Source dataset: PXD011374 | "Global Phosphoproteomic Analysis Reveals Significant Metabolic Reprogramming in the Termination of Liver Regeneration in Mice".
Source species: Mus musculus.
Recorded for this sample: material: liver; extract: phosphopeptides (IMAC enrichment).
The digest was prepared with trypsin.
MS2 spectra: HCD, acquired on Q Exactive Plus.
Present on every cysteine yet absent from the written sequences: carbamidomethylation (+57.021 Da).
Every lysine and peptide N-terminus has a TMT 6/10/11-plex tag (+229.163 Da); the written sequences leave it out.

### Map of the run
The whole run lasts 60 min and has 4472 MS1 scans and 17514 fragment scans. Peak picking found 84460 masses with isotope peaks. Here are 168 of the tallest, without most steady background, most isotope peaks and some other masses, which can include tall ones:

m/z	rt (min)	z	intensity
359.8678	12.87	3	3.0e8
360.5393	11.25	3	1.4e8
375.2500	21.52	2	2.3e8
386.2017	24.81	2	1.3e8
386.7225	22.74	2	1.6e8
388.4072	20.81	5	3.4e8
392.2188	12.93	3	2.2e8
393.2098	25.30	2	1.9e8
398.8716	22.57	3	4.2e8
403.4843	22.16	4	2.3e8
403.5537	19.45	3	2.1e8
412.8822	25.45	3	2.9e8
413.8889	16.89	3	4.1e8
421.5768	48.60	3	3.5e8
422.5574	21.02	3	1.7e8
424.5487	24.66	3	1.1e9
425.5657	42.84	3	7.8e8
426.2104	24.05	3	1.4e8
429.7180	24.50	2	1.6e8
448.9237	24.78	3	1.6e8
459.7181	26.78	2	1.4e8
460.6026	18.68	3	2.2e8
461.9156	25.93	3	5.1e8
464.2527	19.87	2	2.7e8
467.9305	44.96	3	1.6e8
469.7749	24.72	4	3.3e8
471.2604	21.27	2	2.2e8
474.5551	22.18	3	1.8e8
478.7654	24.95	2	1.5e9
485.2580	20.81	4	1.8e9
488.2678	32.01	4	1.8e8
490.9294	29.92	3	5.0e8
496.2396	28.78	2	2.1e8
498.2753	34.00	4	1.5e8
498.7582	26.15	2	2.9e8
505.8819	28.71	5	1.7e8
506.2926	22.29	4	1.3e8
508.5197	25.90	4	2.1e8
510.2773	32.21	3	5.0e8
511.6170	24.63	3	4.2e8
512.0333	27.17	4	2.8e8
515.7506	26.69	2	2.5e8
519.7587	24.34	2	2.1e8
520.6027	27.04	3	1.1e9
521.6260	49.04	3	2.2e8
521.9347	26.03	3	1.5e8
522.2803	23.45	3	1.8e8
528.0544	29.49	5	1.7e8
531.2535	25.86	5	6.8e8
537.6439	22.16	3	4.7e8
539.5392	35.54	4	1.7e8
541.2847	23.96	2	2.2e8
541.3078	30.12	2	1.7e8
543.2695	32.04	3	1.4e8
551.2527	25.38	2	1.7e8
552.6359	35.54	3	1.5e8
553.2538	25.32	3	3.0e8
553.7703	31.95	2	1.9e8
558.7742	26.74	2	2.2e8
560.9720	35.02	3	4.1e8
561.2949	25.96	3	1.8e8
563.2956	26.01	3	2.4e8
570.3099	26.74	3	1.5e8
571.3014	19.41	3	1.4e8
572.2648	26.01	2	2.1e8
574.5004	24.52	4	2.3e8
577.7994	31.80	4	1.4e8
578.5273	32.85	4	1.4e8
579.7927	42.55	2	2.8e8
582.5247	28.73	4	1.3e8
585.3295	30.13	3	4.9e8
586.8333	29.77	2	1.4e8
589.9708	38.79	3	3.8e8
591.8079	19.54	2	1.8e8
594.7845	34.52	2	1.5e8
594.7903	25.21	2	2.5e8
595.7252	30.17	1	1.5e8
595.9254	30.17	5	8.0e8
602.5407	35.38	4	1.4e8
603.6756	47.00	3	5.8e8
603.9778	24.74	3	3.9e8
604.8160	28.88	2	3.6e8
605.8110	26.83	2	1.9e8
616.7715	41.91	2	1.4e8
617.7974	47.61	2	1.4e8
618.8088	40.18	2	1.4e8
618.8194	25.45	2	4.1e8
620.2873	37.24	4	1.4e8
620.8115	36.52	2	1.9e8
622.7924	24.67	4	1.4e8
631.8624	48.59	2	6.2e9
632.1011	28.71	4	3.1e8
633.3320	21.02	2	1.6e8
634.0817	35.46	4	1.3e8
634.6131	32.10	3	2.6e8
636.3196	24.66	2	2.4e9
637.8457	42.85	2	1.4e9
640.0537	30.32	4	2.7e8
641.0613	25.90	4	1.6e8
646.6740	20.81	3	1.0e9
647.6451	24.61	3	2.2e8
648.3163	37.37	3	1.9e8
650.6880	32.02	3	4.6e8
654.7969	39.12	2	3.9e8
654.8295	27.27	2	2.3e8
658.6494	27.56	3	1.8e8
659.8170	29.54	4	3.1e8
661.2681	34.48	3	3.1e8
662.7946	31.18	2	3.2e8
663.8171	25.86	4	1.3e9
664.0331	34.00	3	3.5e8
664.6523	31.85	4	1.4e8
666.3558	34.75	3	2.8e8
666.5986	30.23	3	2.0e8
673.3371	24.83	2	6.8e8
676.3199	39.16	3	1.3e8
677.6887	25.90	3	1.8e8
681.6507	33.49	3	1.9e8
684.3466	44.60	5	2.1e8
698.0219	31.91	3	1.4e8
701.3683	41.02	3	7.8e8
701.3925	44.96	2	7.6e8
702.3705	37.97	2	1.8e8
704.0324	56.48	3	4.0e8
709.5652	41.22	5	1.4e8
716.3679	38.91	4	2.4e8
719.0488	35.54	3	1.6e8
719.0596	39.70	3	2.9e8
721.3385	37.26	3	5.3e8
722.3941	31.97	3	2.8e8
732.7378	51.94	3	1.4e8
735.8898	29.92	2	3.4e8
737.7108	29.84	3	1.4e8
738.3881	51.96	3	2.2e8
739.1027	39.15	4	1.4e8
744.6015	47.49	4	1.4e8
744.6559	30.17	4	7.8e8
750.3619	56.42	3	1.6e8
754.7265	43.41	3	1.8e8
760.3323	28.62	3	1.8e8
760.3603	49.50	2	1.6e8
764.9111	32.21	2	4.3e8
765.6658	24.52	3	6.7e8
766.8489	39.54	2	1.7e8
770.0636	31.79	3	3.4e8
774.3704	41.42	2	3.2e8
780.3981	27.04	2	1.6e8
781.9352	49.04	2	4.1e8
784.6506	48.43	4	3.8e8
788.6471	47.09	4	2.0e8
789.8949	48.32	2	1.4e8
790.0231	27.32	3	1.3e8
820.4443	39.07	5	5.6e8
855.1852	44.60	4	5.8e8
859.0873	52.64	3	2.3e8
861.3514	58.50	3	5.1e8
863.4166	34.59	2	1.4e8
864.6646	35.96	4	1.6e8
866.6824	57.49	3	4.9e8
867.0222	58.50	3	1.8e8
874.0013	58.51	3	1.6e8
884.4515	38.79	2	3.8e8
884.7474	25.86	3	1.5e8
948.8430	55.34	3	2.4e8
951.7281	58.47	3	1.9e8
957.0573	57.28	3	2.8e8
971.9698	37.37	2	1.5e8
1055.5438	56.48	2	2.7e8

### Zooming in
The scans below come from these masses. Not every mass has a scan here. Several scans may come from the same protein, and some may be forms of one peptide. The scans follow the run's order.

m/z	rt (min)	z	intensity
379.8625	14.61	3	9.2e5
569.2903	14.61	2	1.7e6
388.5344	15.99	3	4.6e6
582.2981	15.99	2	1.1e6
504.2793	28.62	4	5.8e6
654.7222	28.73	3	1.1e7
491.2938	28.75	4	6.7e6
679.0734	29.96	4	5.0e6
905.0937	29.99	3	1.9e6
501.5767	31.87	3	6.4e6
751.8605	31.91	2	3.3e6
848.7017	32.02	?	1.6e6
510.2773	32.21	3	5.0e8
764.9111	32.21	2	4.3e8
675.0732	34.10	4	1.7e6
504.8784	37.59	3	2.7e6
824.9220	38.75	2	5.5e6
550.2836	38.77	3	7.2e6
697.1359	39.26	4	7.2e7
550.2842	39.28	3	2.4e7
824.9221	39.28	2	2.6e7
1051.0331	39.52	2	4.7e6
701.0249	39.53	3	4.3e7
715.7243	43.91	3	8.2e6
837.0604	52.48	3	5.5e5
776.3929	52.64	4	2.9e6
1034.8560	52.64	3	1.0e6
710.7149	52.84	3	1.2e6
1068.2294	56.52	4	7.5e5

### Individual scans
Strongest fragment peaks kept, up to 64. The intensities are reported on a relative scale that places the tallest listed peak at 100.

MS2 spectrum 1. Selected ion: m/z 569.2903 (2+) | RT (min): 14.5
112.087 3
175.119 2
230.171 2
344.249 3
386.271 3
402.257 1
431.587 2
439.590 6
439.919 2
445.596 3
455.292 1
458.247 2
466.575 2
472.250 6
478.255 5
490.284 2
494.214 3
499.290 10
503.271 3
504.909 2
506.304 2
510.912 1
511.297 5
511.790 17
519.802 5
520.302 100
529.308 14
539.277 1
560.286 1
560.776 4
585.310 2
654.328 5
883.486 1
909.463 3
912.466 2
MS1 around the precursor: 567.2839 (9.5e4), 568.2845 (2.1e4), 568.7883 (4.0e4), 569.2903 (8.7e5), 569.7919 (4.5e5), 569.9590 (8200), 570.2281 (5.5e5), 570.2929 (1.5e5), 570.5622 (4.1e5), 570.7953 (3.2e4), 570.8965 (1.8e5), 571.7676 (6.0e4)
Candidate: RS[+79.9663]QQGPR (90%)
Fragment matches: 112.09: imm(R-NH3), 175.12: y1, 230.17: cleaved tag, 386.27: b1, 455.29: b2-H3PO4, 520.30: precursor-H3PO4 2+, 560.29: precursor-H2O 2+, 560.78: precursor-NH3 2+, 585.31: y5, 654.33: y6-H3PO4

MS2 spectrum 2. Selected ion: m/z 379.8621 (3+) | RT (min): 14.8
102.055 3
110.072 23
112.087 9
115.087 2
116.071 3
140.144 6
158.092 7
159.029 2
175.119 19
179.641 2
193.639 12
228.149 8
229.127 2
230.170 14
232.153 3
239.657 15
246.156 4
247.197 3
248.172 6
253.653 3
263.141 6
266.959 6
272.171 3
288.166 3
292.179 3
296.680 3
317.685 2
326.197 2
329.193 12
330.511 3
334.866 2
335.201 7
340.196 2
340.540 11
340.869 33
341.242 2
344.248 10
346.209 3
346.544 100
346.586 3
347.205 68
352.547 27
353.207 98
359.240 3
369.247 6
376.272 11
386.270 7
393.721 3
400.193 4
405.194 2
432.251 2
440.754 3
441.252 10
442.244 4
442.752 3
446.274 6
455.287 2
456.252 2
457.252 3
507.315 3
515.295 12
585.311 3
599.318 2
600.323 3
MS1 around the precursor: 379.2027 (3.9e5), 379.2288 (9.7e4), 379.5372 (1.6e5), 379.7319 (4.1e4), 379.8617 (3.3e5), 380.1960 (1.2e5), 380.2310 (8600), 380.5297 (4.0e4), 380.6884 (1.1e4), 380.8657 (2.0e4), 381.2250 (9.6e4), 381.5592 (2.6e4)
Same neutral mass as scan 1, in a different charge state and at about the same time. Recurring here: scan 1's b1, y1 and y5.
Candidate: RS[+79.9663]QQGPR (99%)
Fragment matches: 112.09: imm(R-NH3), 158.09: y1-NH3, 175.12: y1, 193.64: b1 2+, 228.15: b2-H3PO4 2+, 229.13: y4 2+, 230.17: cleaved tag, 272.17: y2, 292.18: b3-H3PO4 2+, 329.19: y3, 347.21: precursor-H3PO4 3+, 386.27: b1, 405.19: b4 2+, 455.29: b2-H3PO4, 457.25: y4, 585.31: y5

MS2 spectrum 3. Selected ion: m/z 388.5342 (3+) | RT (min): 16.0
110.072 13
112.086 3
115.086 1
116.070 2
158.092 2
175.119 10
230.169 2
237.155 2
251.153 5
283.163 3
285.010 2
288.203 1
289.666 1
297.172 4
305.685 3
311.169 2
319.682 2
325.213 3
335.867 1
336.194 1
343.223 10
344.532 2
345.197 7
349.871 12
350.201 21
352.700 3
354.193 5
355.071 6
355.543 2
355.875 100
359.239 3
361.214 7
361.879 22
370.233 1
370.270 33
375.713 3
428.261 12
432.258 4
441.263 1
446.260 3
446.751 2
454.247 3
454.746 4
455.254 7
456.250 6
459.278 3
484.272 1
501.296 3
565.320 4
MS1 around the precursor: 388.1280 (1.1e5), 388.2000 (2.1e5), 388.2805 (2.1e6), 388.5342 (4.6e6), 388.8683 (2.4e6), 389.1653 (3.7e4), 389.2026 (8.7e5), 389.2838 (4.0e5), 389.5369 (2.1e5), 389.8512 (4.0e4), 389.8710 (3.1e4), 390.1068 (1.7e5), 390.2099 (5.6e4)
Candidate: DRHS[+79.9663]ALR (99%)
Fragment matches: 110.07: imm(H), 112.09: imm(R-NH3), 158.09: y1-NH3, 175.12: y1, 230.17: cleaved tag, 251.15: b2 2+, 283.16: y5-H3PO4 2+, 288.20: y2, 311.17: b3-NH3 2+, 319.68: b3 2+, 345.20: b1, 354.19: b4-H3PO4 2+, 355.88: precursor-H3PO4 3+, 359.24: y3, 361.21: y6-H3PO4 2+, 428.26: y4-H3PO4, 484.27: b2-NH3, 501.30: b2, 565.32: y5-H3PO4

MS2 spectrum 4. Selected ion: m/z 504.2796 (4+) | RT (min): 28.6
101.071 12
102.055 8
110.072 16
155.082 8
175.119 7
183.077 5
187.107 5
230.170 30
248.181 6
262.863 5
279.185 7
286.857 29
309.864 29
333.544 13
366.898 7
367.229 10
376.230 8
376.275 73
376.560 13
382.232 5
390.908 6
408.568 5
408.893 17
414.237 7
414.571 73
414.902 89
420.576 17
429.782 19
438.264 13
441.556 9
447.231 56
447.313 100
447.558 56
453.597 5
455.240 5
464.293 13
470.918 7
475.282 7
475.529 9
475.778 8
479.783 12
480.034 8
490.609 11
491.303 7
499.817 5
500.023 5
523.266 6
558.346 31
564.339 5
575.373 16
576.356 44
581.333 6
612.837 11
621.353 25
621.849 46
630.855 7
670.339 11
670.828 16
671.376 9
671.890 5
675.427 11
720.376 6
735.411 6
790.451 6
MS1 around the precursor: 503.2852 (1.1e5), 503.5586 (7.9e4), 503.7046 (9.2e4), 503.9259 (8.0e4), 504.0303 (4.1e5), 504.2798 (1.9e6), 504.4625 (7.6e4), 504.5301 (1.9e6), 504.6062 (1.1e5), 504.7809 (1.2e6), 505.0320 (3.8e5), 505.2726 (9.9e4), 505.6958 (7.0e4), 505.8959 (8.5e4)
Candidate: RKDS[+79.9663]AQDVQ[+0.9840]AK (60%); or RKDS[+79.9663]AQ[+0.9840]DVQAK (30%)
Fragment matches, taking the likeliest candidate: 101.07: imm(Q), 230.17: cleaved tag, 286.86: b3 3+, 376.28: y1, 429.78: b3 2+, 447.23: b7 3+, 447.31: y2, 464.29: b4-H3PO4 2+, 479.78: precursor-H3PO4 4+, 480.03: precursor-H3PO4 4+ isotope, 500.02: precursor-NH3 4+, 523.27: b9 3+, 558.35: y3-H2O, 576.36: y3, 621.35: b7-H3PO4 2+, 670.34: b7 2+, 675.43: y4, 735.41: b9-H3PO4 2+, 790.45: y5

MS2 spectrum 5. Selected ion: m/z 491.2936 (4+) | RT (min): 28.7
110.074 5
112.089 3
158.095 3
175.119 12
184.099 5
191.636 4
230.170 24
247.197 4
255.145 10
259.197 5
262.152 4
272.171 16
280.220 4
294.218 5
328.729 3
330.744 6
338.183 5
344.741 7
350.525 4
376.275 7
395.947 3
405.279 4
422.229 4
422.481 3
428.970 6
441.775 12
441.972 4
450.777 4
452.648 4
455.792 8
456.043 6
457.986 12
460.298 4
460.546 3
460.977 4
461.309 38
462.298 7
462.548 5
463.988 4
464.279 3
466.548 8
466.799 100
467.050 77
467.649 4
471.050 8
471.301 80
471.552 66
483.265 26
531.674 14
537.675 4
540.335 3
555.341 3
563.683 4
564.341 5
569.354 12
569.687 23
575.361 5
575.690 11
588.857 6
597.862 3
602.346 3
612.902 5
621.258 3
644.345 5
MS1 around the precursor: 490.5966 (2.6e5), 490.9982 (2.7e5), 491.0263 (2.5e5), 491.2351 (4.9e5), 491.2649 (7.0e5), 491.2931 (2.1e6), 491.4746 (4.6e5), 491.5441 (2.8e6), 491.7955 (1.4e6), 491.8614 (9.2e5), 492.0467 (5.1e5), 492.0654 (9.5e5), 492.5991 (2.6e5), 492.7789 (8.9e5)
Candidate: KTPAKVS[+79.9663]PNPR (95%)
Fragment matches: 158.10: y1-NH3, 175.12: y1, 230.17: cleaved tag, 255.15: y2-NH3, 272.17: y2, 294.22: b1 2+, 344.74: b2 2+, 405.28: b5 3+, 466.80: precursor-H3PO4 4+, 467.05: precursor-H3PO4 4+ isotope, 483.27: y4, 540.34: y8-H3PO4 2+, 588.86: y9-H3PO4 2+

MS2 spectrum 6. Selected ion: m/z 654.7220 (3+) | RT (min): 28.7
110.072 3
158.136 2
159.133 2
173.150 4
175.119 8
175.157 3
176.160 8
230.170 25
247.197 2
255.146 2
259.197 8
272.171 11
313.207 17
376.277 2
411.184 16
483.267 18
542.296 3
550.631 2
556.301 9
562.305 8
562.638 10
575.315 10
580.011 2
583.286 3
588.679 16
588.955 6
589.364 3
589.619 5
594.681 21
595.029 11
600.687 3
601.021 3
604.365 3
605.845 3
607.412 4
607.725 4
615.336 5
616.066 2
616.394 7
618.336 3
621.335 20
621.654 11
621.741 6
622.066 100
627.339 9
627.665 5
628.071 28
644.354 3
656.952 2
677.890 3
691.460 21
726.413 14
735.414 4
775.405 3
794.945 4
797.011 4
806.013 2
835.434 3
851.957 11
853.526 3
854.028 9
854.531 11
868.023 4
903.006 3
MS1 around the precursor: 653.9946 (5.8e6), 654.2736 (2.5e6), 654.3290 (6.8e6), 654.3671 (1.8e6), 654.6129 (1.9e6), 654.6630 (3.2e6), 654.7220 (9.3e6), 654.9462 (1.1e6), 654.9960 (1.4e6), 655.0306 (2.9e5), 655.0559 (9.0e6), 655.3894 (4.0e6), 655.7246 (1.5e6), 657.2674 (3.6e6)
Same neutral mass as scan 5, at another charge and at about the same time. Recurring here: that scan's y1, y2 and y4.
Candidate: KTPAKVS[+79.9663]PNPR (99%)
Fragment matches: 175.12: y1, 230.17: cleaved tag, 255.15: y2-NH3, 272.17: y2, 483.27: y4, 607.41: b5 2+, 622.07: precursor-H3PO4 3+, 656.95: b6 2+, 691.46: b7-H3PO4 2+, 797.01: b9-H3PO4 2+

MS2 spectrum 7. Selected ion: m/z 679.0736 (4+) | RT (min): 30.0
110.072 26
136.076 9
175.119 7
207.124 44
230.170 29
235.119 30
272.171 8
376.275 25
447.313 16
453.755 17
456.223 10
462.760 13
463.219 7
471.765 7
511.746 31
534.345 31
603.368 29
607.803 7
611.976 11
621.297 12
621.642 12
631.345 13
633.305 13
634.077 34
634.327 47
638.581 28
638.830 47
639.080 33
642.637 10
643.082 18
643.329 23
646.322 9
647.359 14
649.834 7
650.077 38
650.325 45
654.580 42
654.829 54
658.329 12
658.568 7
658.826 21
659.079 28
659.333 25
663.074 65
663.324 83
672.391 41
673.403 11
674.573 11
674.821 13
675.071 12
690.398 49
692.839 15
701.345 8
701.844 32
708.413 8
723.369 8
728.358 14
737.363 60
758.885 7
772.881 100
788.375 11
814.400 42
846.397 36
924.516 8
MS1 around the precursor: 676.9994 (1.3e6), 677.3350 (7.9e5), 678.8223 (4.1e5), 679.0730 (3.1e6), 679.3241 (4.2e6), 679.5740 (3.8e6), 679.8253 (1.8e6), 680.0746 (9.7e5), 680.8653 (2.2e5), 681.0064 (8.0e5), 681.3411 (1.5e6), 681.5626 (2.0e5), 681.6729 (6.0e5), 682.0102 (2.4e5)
Candidate: YRPGYSSSSTSAAM[+15.9949]PHSS[+79.9663]SAK (90%)
Fragment matches: 110.07: imm(H), 136.08: imm(Y), 230.17: cleaved tag, 376.28: y1, 447.31: y2, 462.76: y7-H3PO4 2+, 463.22: y6 2+, 511.75: y7 2+, 534.35: y3, 603.37: y4-H3PO4, 607.80: b9 2+, 642.64: b16 3+, 654.58: precursor-H3PO4 4+, 654.83: precursor-H3PO4 4+ isotope, 658.33: b10 2+, 663.07: precursor-CH4SO 4+, 663.32: precursor-CH4SO 4+ isotope, 674.57: precursor-H2O 4+, 674.82: precursor-NH3 4+, 675.07: precursor-NH3 4+ isotope, 690.40: y5-H3PO4, 692.84: b11-H2O 2+, 701.35: y4, 701.84: b11 2+, 728.36: b12-H2O 2+, 737.36: b12 2+, 772.88: b13 2+, 788.38: y5, 846.40: b14 2+, 924.52: y7-H3PO4

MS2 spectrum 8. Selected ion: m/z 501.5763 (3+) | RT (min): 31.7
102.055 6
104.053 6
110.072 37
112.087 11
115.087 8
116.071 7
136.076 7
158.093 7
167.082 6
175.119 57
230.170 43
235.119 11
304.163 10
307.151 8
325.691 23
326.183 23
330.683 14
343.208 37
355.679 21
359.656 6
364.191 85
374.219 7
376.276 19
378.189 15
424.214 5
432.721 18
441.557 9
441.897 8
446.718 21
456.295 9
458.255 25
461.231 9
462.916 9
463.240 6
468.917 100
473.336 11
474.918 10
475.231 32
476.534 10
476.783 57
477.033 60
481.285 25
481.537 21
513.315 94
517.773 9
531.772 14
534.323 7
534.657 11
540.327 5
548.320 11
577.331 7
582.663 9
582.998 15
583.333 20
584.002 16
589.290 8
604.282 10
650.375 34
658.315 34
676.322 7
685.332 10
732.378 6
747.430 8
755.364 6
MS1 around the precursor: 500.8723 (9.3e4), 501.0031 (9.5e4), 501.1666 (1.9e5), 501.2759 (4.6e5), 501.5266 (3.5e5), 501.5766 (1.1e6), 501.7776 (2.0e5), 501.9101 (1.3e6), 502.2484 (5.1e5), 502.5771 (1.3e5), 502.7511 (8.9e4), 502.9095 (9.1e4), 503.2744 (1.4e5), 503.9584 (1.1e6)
Candidate: NNMS[+79.9663]PHGIPAR (99%)
Fragment matches: 104.05: imm(M), 110.07: imm(H), 112.09: imm(R-NH3), 158.09: y1-NH3, 175.12: y1, 230.17: cleaved tag, 235.12: internal PH, 325.69: y6 2+, 326.18: y3-NH3, 343.21: y3, 374.22: y7 2+, 446.72: b6-H3PO4 2+, 456.30: y4, 458.26: b2, 468.92: precursor-H3PO4 3+, 475.23: b7-H3PO4 2+, 513.32: y5, 531.77: b8-H3PO4 2+, 589.29: b3, 650.38: y6, 658.32: b4-H3PO4, 747.43: y7, 755.36: b5-H3PO4

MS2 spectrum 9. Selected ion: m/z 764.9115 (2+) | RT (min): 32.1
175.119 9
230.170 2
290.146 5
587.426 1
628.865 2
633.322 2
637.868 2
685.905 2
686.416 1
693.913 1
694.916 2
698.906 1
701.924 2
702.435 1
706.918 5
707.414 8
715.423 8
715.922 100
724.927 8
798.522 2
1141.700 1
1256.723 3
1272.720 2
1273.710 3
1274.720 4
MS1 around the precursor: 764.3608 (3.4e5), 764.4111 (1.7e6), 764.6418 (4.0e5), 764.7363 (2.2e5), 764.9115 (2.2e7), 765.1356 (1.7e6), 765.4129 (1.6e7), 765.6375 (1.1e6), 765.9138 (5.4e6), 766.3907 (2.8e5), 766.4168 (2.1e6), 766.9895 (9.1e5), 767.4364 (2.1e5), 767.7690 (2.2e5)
Candidate: KAAS[+79.9663]LTEDR (98%)
Fragment matches: 175.12: y1, 230.17: cleaved tag, 290.15: y2, 587.43: b1, 628.87: b8-H3PO4 2+, 633.32: y5, 715.92: precursor-H3PO4 2+, 798.52: b4-H3PO4, 1141.70: b7-H3PO4, 1256.72: b8-H3PO4

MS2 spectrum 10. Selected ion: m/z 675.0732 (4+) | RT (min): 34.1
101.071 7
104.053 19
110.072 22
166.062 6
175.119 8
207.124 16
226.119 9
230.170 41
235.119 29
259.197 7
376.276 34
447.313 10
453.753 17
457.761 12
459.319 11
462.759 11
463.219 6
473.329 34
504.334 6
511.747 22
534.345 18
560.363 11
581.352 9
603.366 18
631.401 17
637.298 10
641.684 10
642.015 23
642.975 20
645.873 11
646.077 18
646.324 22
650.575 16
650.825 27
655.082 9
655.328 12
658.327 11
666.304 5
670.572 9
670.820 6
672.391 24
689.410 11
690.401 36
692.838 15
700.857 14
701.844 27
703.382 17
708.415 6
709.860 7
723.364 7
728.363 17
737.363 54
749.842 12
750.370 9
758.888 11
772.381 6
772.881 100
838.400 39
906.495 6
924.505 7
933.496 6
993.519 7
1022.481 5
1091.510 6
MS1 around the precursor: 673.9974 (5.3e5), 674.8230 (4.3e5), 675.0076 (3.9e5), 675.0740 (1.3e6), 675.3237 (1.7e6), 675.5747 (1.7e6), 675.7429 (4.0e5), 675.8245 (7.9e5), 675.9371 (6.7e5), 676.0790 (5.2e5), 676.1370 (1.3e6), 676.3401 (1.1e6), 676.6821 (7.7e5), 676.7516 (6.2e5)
Relative to scan 7, this peptide measures about 16.00 Da lighter. Recurring here: scan 7's b11 2+, b12 2+, b13 2+, y1, y2, y3, y6 2+ and y7 2+. Shifted by that mass, divided by the ion's charge: scan 7's b14 2+ to 838.40.
Candidate: YRPGYSSSSTSAAMPHSS[+79.9663]SAK (95%)
Fragment matches: 104.05: imm(M), 110.07: imm(H), 207.12: internal PH-CO, 230.17: cleaved tag, 235.12: internal PH, 376.28: y1, 447.31: y2, 462.76: y7-H3PO4 2+, 463.22: y6 2+, 511.75: y7 2+, 534.35: y3, 603.37: y4-H3PO4, 650.58: precursor-H3PO4 4+, 650.83: precursor-H3PO4 4+ isotope, 658.33: b10 2+, 670.57: precursor-H2O 4+, 670.82: precursor-NH3 4+, 690.40: y5-H3PO4, 692.84: b11-H2O 2+, 701.84: b11 2+, 728.36: b12-H2O 2+, 737.36: b12 2+, 772.88: b13 2+, 838.40: b14 2+, 924.51: y7-H3PO4, 1022.48: y7

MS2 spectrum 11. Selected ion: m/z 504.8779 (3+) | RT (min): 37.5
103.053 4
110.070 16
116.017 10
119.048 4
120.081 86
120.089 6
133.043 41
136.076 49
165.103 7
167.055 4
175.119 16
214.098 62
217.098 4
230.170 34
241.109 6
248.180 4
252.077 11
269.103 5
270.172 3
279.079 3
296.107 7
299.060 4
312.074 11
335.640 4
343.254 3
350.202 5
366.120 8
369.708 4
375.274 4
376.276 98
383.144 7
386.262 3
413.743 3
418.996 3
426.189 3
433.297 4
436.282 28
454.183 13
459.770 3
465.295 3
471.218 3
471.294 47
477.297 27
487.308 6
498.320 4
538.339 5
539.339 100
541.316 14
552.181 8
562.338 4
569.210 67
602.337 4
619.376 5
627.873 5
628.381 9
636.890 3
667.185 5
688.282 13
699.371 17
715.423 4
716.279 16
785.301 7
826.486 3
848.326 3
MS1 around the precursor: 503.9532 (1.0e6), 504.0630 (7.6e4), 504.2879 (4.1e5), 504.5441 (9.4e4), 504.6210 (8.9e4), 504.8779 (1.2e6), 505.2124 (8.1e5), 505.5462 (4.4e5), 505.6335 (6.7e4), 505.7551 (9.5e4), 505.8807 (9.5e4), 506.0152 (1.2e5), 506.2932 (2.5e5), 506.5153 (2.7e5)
Candidate: no confident match

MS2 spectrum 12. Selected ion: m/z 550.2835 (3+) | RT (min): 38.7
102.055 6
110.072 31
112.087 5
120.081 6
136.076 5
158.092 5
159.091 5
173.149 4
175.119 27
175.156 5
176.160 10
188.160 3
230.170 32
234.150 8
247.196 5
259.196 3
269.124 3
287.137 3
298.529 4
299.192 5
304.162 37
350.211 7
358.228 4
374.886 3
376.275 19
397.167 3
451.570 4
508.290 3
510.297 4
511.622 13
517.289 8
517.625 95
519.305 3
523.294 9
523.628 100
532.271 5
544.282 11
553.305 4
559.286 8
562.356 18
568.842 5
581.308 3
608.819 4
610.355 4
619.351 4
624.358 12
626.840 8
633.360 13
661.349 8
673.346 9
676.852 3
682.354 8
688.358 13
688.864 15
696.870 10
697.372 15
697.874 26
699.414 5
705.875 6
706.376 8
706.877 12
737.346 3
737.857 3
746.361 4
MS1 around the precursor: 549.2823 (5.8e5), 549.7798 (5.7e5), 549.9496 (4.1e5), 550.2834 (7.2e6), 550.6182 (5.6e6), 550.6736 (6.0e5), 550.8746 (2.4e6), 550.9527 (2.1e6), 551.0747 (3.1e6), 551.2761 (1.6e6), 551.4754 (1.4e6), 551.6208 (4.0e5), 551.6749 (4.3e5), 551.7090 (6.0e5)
Candidate: S[+79.9663]FSKEVEER (99%)
Fragment matches: 102.06: imm(E), 112.09: imm(R-NH3), 120.08: imm(F), 158.09: y1-NH3, 175.12: y1, 230.17: cleaved tag, 287.14: y2-NH3, 304.16: y2, 397.17: b1, 510.30: b5-H3PO4 2+, 517.63: precursor-H3PO4 3+, 532.27: y4, 544.28: precursor-H2O 3+, 553.31: y7 2+, 559.29: b5 2+, 608.82: b6 2+, 624.36: b7-H3PO4 2+, 626.84: y8 2+, 673.35: b7 2+, 688.86: b8-H3PO4 2+, 737.86: b8 2+

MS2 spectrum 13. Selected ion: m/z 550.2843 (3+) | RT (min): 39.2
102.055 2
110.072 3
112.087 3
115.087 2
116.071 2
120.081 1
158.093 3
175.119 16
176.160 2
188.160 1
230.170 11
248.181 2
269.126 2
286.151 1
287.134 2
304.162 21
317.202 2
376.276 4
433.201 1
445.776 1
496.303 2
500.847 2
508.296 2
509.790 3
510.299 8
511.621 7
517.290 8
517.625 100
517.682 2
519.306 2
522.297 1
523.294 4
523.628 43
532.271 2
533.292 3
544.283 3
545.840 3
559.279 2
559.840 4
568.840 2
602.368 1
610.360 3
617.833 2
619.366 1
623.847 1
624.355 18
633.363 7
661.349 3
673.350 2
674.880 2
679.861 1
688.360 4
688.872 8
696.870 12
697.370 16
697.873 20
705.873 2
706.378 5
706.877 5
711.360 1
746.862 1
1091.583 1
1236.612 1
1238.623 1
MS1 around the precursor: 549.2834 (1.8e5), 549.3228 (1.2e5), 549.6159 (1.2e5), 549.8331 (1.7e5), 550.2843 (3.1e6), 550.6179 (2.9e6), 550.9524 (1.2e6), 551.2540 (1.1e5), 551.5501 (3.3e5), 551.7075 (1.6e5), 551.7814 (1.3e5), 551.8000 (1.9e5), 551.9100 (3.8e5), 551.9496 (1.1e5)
The same precursor as scan 12 and at about the same time. A modification may sit on another residue here, which would move the fragments between the two sites. Shared peaks include scan 12's b7 2+, y1, y2 and y4.
Candidate: SFS[+79.9663]KEVEER (98%)
Fragment matches: 102.06: imm(E), 112.09: imm(R-NH3), 120.08: imm(F), 158.09: y1-NH3, 175.12: y1, 230.17: cleaved tag, 286.15: y2-H2O, 287.13: y2-NH3, 304.16: y2, 317.20: b1, 433.20: y3, 445.78: b4-H3PO4 2+, 509.79: y6 2+, 510.30: b5-H3PO4 2+, 517.63: precursor-H3PO4 3+, 532.27: y4, 533.29: b3-H3PO4, 544.28: precursor-H2O 3+, 559.84: b6-H3PO4 2+, 617.83: y8-H3PO4 2+, 624.36: b7-H3PO4 2+, 673.35: b7 2+, 688.87: b8-H3PO4 2+

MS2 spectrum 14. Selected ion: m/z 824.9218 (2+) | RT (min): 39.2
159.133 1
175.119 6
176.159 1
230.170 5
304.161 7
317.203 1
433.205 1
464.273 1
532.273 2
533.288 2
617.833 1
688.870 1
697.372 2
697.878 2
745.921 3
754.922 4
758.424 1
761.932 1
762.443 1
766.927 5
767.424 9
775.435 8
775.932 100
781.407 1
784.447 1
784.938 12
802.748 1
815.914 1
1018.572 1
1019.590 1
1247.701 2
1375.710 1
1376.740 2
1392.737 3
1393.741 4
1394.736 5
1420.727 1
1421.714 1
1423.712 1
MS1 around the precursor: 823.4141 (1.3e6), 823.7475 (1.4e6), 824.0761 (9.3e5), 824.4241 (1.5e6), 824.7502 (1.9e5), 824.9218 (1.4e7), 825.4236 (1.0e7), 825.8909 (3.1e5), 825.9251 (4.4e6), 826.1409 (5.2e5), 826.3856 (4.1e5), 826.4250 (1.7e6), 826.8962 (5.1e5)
Same neutral mass as scan 12, at another charge. A modification may sit on another residue here, which would move the fragments between the two sites. Shared peaks include that scan's y1, y2 and y4.
Candidate: SFS[+79.9663]KEVEER (99%)
Fragment matches: 175.12: y1, 230.17: cleaved tag, 304.16: y2, 317.20: b1, 433.21: y3, 464.27: b2, 532.27: y4, 533.29: b3-H3PO4, 617.83: y8-H3PO4 2+, 775.93: precursor-H3PO4 2+, 815.91: precursor-H2O 2+, 1018.57: y6, 1019.59: b5-H3PO4, 1247.70: b7-H3PO4, 1376.74: b8-H3PO4

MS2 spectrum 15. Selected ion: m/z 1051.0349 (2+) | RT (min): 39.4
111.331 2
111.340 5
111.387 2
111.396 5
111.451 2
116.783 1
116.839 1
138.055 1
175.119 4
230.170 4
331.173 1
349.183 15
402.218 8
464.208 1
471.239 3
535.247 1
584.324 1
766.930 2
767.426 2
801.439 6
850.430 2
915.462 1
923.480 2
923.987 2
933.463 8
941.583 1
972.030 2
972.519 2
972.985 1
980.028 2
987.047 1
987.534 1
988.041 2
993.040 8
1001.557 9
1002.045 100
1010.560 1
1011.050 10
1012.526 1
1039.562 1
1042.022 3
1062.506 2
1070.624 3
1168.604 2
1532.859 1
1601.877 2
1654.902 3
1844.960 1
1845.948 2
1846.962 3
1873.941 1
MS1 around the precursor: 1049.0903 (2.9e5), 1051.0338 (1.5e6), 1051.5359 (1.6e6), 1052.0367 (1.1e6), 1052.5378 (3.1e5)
Candidate: GDS[+79.9663]LKEPTSIADSSR (99%)
Fragment matches: 175.12: y1, 230.17: cleaved tag, 331.17: y3-H2O, 349.18: y3, 402.22: b2, 464.21: y4, 471.24: b3-H3PO4, 535.25: y5, 584.32: b4-H3PO4, 766.93: y12 2+, 767.43: y12 2+ isotope, 801.44: y13-H3PO4 2+, 850.43: y13 2+, 915.46: y9-H2O, 933.46: y9, 941.58: b5-H3PO4, 1002.05: precursor-H3PO4 2+, 1039.56: b5, 1042.02: precursor-H2O 2+, 1062.51: y10, 1070.62: b6-H3PO4, 1168.60: b6, 1532.86: y12, 1601.88: y13-H3PO4, 1654.90: b12-H3PO4

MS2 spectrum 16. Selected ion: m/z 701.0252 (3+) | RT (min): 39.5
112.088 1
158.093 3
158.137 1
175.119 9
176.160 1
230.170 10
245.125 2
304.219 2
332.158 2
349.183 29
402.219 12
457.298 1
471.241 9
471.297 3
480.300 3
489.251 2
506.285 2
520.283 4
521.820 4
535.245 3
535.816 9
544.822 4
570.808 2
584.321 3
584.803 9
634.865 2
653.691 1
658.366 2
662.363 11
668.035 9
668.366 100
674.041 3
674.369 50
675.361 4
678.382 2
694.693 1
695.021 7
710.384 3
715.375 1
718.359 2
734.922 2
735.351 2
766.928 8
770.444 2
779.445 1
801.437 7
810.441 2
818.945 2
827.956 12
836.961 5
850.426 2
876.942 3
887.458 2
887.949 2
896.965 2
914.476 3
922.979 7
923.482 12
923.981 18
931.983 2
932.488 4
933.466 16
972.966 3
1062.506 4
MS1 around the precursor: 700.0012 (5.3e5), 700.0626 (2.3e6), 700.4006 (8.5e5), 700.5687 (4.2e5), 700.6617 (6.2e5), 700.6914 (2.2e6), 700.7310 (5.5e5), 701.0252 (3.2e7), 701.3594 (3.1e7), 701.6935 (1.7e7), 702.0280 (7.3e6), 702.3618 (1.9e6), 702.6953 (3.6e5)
The same neutral mass as scan 15, at another charge and at about the same time. The peaks in common include scan 15's b2, y1, y3, y5, y9, y10, y12 2+ and y13 2+.
Candidate: GDS[+79.9663]LKEPTSIADSSR (99%)
Fragment matches: 112.09: imm(R-NH3), 158.09: y1-NH3, 175.12: y1, 230.17: cleaved tag, 245.13: y2-NH3, 332.16: y3-NH3, 349.18: y3, 402.22: b2, 471.24: b3-H3PO4, 471.30: b5-H3PO4 2+, 520.28: b5 2+, 535.25: y5, 535.82: b6-H3PO4 2+, 584.32: b4-H3PO4, 584.80: b6 2+, 634.87: b8-H3PO4 2+, 668.37: precursor-H3PO4 3+, 678.38: b9-H3PO4 2+, 695.02: precursor-H2O 3+, 710.38: y11 2+, 718.36: b9-H2O 2+, 734.92: b10-H3PO4 2+, 766.93: y12 2+, 770.44: b11-H3PO4 2+, 801.44: y13-H3PO4 2+, 827.96: b12-H3PO4 2+, 850.43: y13 2+, 876.94: b12 2+, 933.47: y9, 1062.51: y10

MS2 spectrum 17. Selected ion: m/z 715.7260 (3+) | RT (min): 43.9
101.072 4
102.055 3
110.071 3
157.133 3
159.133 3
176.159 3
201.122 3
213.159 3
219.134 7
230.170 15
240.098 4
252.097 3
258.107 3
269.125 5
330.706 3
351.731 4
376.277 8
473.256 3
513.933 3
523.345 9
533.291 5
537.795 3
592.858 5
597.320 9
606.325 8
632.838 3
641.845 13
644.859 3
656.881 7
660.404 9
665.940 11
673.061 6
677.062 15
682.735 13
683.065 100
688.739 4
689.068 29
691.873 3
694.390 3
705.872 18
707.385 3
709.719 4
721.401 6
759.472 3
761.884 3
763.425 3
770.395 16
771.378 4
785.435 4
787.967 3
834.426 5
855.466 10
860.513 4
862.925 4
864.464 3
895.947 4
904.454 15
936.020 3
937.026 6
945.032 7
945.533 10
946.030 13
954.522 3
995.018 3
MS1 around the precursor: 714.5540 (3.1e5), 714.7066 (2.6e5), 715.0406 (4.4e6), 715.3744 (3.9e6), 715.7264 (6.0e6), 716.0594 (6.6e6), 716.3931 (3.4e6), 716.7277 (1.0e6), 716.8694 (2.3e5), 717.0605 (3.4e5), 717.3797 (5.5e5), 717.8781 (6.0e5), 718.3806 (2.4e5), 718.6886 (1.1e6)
Candidate: S[+79.9663]SSEDKITVHFK (40%); or SS[+79.9663]SEDKITVHFK (30%); or SSS[+79.9663]EDKITVHFK (30%)
The peaks do not settle the modification site.
Fragment matches, taking the likeliest candidate: 102.06: imm(E), 110.07: imm(H), 230.17: cleaved tag, 330.71: y3 2+, 376.28: y1, 473.26: b3-H3PO4, 523.35: y2, 537.80: b6-H3PO4 2+, 644.86: b8-H3PO4 2+, 660.40: y3, 665.94: y7 2+, 683.07: precursor-H3PO4 3+, 694.39: b9-H3PO4 2+, 709.72: precursor-H2O 3+, 759.47: y4, 787.97: y9 2+, 860.51: y5

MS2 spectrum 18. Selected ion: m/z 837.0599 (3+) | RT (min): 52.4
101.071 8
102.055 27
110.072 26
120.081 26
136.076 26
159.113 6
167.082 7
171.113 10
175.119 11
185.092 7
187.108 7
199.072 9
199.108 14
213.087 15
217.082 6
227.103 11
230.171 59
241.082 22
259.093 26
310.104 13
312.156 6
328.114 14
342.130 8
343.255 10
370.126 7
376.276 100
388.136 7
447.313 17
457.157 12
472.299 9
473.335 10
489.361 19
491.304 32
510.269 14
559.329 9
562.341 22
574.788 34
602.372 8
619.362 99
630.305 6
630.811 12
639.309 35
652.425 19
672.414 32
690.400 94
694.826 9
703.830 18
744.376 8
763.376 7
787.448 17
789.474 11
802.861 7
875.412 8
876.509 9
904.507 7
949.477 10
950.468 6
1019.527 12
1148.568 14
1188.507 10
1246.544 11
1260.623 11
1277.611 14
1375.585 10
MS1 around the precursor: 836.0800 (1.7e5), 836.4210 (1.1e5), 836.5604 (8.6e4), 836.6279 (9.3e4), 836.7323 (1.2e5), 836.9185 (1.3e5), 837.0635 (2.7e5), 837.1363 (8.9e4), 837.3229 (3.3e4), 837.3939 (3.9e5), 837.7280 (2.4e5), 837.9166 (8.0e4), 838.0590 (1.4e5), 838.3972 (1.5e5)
Candidate: LESLYS[+79.9663]DEEEESVAGADK (99%)
Fragment matches: 102.06: imm(E), 136.08: imm(Y), 159.11: internal SV-CO, 171.11: internal VA, 187.11: internal SV, 199.07: internal ES-H2O, 217.08: internal ES, 230.17: cleaved tag, 241.08: internal EE-H2O, 259.09: internal EE, 343.26: b1, 370.13: internal EEE-H2O, 376.28: y1, 388.14: internal EEE, 472.30: b2, 491.30: y2, 559.33: b3, 562.34: y3, 619.36: y4, 672.41: b4, 690.40: y5, 789.47: y6, 876.51: y7, 904.51: b6-H3PO4, 1019.53: b7-H3PO4, 1148.57: b8-H3PO4, 1246.54: b8, 1277.61: b9-H3PO4, 1375.59: b9

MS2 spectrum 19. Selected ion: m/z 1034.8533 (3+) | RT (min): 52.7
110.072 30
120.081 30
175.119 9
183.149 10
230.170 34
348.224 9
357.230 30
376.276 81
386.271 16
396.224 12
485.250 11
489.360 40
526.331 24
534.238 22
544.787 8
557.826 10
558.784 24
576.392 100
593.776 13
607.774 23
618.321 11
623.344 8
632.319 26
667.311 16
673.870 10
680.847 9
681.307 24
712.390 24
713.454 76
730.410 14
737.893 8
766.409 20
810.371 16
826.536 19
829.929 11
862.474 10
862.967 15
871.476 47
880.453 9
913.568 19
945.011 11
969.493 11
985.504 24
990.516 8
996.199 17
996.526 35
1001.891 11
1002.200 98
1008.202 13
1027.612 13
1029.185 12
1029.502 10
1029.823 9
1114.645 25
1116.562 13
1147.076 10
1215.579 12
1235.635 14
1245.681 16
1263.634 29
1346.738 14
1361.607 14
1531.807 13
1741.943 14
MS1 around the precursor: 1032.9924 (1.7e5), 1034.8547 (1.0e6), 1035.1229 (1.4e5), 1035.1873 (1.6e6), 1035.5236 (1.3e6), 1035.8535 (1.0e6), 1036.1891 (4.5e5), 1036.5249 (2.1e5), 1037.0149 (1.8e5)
Candidate: RAS[+79.9663]ADEQFFPLGQTMSNSLHSIK (99%)
Fragment matches: 110.07: imm(H), 120.08: imm(F), 230.17: cleaved tag, 348.22: y4-H2O 2+, 357.23: y4 2+, 376.28: y1, 386.27: b1, 396.22: internal PLGQ, 485.25: b7-H3PO4 2+, 489.36: y2, 526.33: b3-H3PO4, 534.24: b7 2+, 557.83: y8 2+, 558.78: b8-H3PO4 2+, 576.39: y3, 607.77: b8 2+, 623.34: y9 2+, 632.32: b9-H3PO4 2+, 673.87: y10 2+, 680.85: b10-H3PO4 2+, 681.31: b9 2+, 712.39: b5-H3PO4, 713.45: y4, 737.89: y11 2+, 766.41: y12 2+, 810.37: b5, 826.54: y5, 829.93: b13-H3PO4 2+, 862.47: y14-H2O 2+, 862.97: y14-NH3 2+, 871.48: y14 2+, 880.45: b14-H3PO4 2+, 913.57: y6, 945.01: y15 2+, 969.49: b7-H3PO4, 1002.20: precursor-H3PO4 3+, 1027.61: y7, 1029.19: precursor-NH3 3+, 1114.65: y8, 1116.56: b8-H3PO4, 1245.68: y9, 1263.63: b9-H3PO4, 1346.74: y10, 1361.61: b9, 1531.81: y12, 1741.94: y14

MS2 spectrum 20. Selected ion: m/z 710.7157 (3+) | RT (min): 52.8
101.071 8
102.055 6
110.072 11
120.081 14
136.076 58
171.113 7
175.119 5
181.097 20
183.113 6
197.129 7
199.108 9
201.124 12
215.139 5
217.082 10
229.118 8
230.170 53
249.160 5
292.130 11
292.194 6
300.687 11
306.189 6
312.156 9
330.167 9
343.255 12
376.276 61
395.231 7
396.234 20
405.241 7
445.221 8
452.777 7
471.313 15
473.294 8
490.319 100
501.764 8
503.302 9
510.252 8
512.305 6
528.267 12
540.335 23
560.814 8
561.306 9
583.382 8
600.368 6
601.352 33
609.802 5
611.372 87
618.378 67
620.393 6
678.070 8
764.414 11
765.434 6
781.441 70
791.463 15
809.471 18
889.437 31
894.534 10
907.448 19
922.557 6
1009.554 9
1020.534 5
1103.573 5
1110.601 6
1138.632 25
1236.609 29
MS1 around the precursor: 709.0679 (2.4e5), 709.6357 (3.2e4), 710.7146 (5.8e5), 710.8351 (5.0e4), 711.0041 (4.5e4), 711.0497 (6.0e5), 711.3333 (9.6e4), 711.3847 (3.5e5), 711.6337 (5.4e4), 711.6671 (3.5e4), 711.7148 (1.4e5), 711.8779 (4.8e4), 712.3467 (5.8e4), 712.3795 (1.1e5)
Candidate: LQS[+79.9663]APTLTDIYQNK (99%)
Fragment matches: 101.07: imm(Q), 136.08: imm(Y), 171.11: internal PT-CO, 181.10: internal PT-H2O, 197.13: internal TL-H2O, 199.11: internal PT, 201.12: internal DI-CO, 215.14: internal TL, 217.08: internal TD, 229.12: internal DI, 230.17: cleaved tag, 292.13: internal YQ, 312.16: internal LTD-H2O, 330.17: internal LTD, 343.26: b1, 376.28: y1, 471.31: b2, 473.29: y2-NH3, 490.32: y2, 528.27: internal PTLTD, 540.34: b3-H3PO4, 600.37: y3-H2O, 601.35: y3-NH3, 611.37: b4-H3PO4, 618.38: y3, 764.41: y4-NH3, 781.44: y4, 809.47: b6-H3PO4, 889.44: b6-H2O, 894.53: y5, 907.45: b6, 922.56: b7-H3PO4, 1009.55: y6, 1020.53: b7, 1103.57: b8-H2O, 1110.60: y7, 1138.63: b9-H3PO4, 1236.61: b9

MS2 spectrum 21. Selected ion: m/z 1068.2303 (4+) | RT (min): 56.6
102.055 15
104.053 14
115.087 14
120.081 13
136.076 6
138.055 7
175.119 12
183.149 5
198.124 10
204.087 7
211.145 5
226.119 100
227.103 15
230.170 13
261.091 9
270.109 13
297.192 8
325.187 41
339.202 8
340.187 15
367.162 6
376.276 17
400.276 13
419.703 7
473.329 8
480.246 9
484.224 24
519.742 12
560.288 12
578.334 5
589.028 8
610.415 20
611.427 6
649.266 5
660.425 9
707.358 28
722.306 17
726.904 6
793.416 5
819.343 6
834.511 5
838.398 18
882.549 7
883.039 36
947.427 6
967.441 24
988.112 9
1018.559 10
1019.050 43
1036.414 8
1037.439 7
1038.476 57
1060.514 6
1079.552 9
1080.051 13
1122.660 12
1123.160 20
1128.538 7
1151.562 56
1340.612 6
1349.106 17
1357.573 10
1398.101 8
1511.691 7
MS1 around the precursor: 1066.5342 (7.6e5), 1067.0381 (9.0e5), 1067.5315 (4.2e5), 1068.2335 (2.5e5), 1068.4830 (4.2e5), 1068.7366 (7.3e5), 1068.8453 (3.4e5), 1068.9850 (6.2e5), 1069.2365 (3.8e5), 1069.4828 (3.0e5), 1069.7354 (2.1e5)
Candidate: QSDFMEALPQVPGSFMEGQLLGPGS[+79.9663]PSHGAADCGGCLR (80%)
Fragment matches: 102.06: imm(E), 104.05: imm(M), 120.08: imm(F), 175.12: y1, 230.17: cleaved tag, 325.19: internal PQV, 339.20: internal LPQ, 560.29: b3, 649.27: internal PGSFME, 707.36: b4, 722.31: y6, 819.34: y17-H3PO4 2+, 838.40: b5, 967.44: b6, 1038.48: b7, 1151.56: b8, 1349.11: y27-H3PO4 2+, 1357.57: y13, 1398.10: y27 2+

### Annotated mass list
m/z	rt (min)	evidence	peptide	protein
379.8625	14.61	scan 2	RS[+79.9663]QQGPR	Eif4g1
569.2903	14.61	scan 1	RS[+79.9663]QQGPR	Eif4g1
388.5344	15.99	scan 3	DRHS[+79.9663]ALR	Slc12a4
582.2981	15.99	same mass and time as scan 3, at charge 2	DRHS[+79.9663]ALR	Slc12a4
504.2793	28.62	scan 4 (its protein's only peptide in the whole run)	RKDS[+79.9663]AQDVQ[+0.9840]AK (uncertain)	Flii (rests on one peptide)
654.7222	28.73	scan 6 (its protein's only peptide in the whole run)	KTPAKVS[+79.9663]PNPR	Numa1 (rests on one peptide)
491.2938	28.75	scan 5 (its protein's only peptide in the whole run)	KTPAKVS[+79.9663]PNPR	Numa1 (rests on one peptide)
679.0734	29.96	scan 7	YRPGYSSSSTSAAM[+15.9949]PHSS[+79.9663]SAK	Zdhhc5
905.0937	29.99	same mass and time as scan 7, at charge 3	YRPGYSSSSTSAAM[+15.9949]PHSS[+79.9663]SAK	Zdhhc5
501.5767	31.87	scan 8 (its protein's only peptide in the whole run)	NNMS[+79.9663]PHGIPAR	Mta1 (rests on one peptide)
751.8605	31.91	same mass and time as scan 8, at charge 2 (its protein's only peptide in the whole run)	NNMS[+79.9663]PHGIPAR	Mta1 (rests on one peptide)
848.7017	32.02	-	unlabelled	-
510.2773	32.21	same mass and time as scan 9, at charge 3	KAAS[+79.9663]LTEDR	Eif4g1
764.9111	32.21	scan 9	KAAS[+79.9663]LTEDR	Eif4g1
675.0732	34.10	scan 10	YRPGYSSSSTSAAMPHSS[+79.9663]SAK	Zdhhc5
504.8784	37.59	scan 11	unlabelled	-
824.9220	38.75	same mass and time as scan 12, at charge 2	S[+79.9663]FSKEVEER	Eif4g1
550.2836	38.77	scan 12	S[+79.9663]FSKEVEER	Eif4g1
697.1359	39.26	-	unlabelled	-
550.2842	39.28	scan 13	SFS[+79.9663]KEVEER	Eif4g1
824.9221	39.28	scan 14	SFS[+79.9663]KEVEER	Eif4g1
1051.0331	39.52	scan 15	GDS[+79.9663]LKEPTSIADSSR	Zdhhc5
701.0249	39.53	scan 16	GDS[+79.9663]LKEPTSIADSSR	Zdhhc5
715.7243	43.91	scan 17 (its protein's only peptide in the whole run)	S[+79.9663]SSEDKITVHFK (site uncertain)	Fdx1 (rests on one peptide)
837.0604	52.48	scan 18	LESLYS[+79.9663]DEEEESVAGADK	Slc12a4
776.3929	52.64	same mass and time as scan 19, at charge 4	RAS[+79.9663]ADEQFFPLGQTMSNSLHSIK	Phka2
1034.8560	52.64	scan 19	RAS[+79.9663]ADEQFFPLGQTMSNSLHSIK	Phka2
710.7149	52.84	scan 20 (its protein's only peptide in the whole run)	LQS[+79.9663]APTLTDIYQNK	Ulk2 (rests on one peptide)
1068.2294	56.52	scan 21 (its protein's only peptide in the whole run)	QSDFMEALPQVPGSFMEGQLLGPGS[+79.9663]PSHGAADCGGCLR (uncertain)	Gorasp1, if the peptide is right (rests on one peptide)

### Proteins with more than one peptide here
- Scans 1, 2, 9, 12, 13 and 14: 3 peptides of Eukaryotic translation initiation factor 4 gamma 1 (Eif4g1, Q6NZJ6). These scans cover residues 707-713, 1187-1195 and 1208-1216 of its 1600 residues.
- Scans 3 and 18: 2 peptides of Solute carrier family 12 member 4 (Slc12a4, Q9JIS8). These scans cover residues 955-979 of its 1085 residues.
- Scans 7, 10, 15 and 16: 2 peptides of Palmitoyltransferase ZDHHC5 (Zdhhc5, Q8VDZ4). These scans cover residues 354-374 and 378-392 of its 715 residues.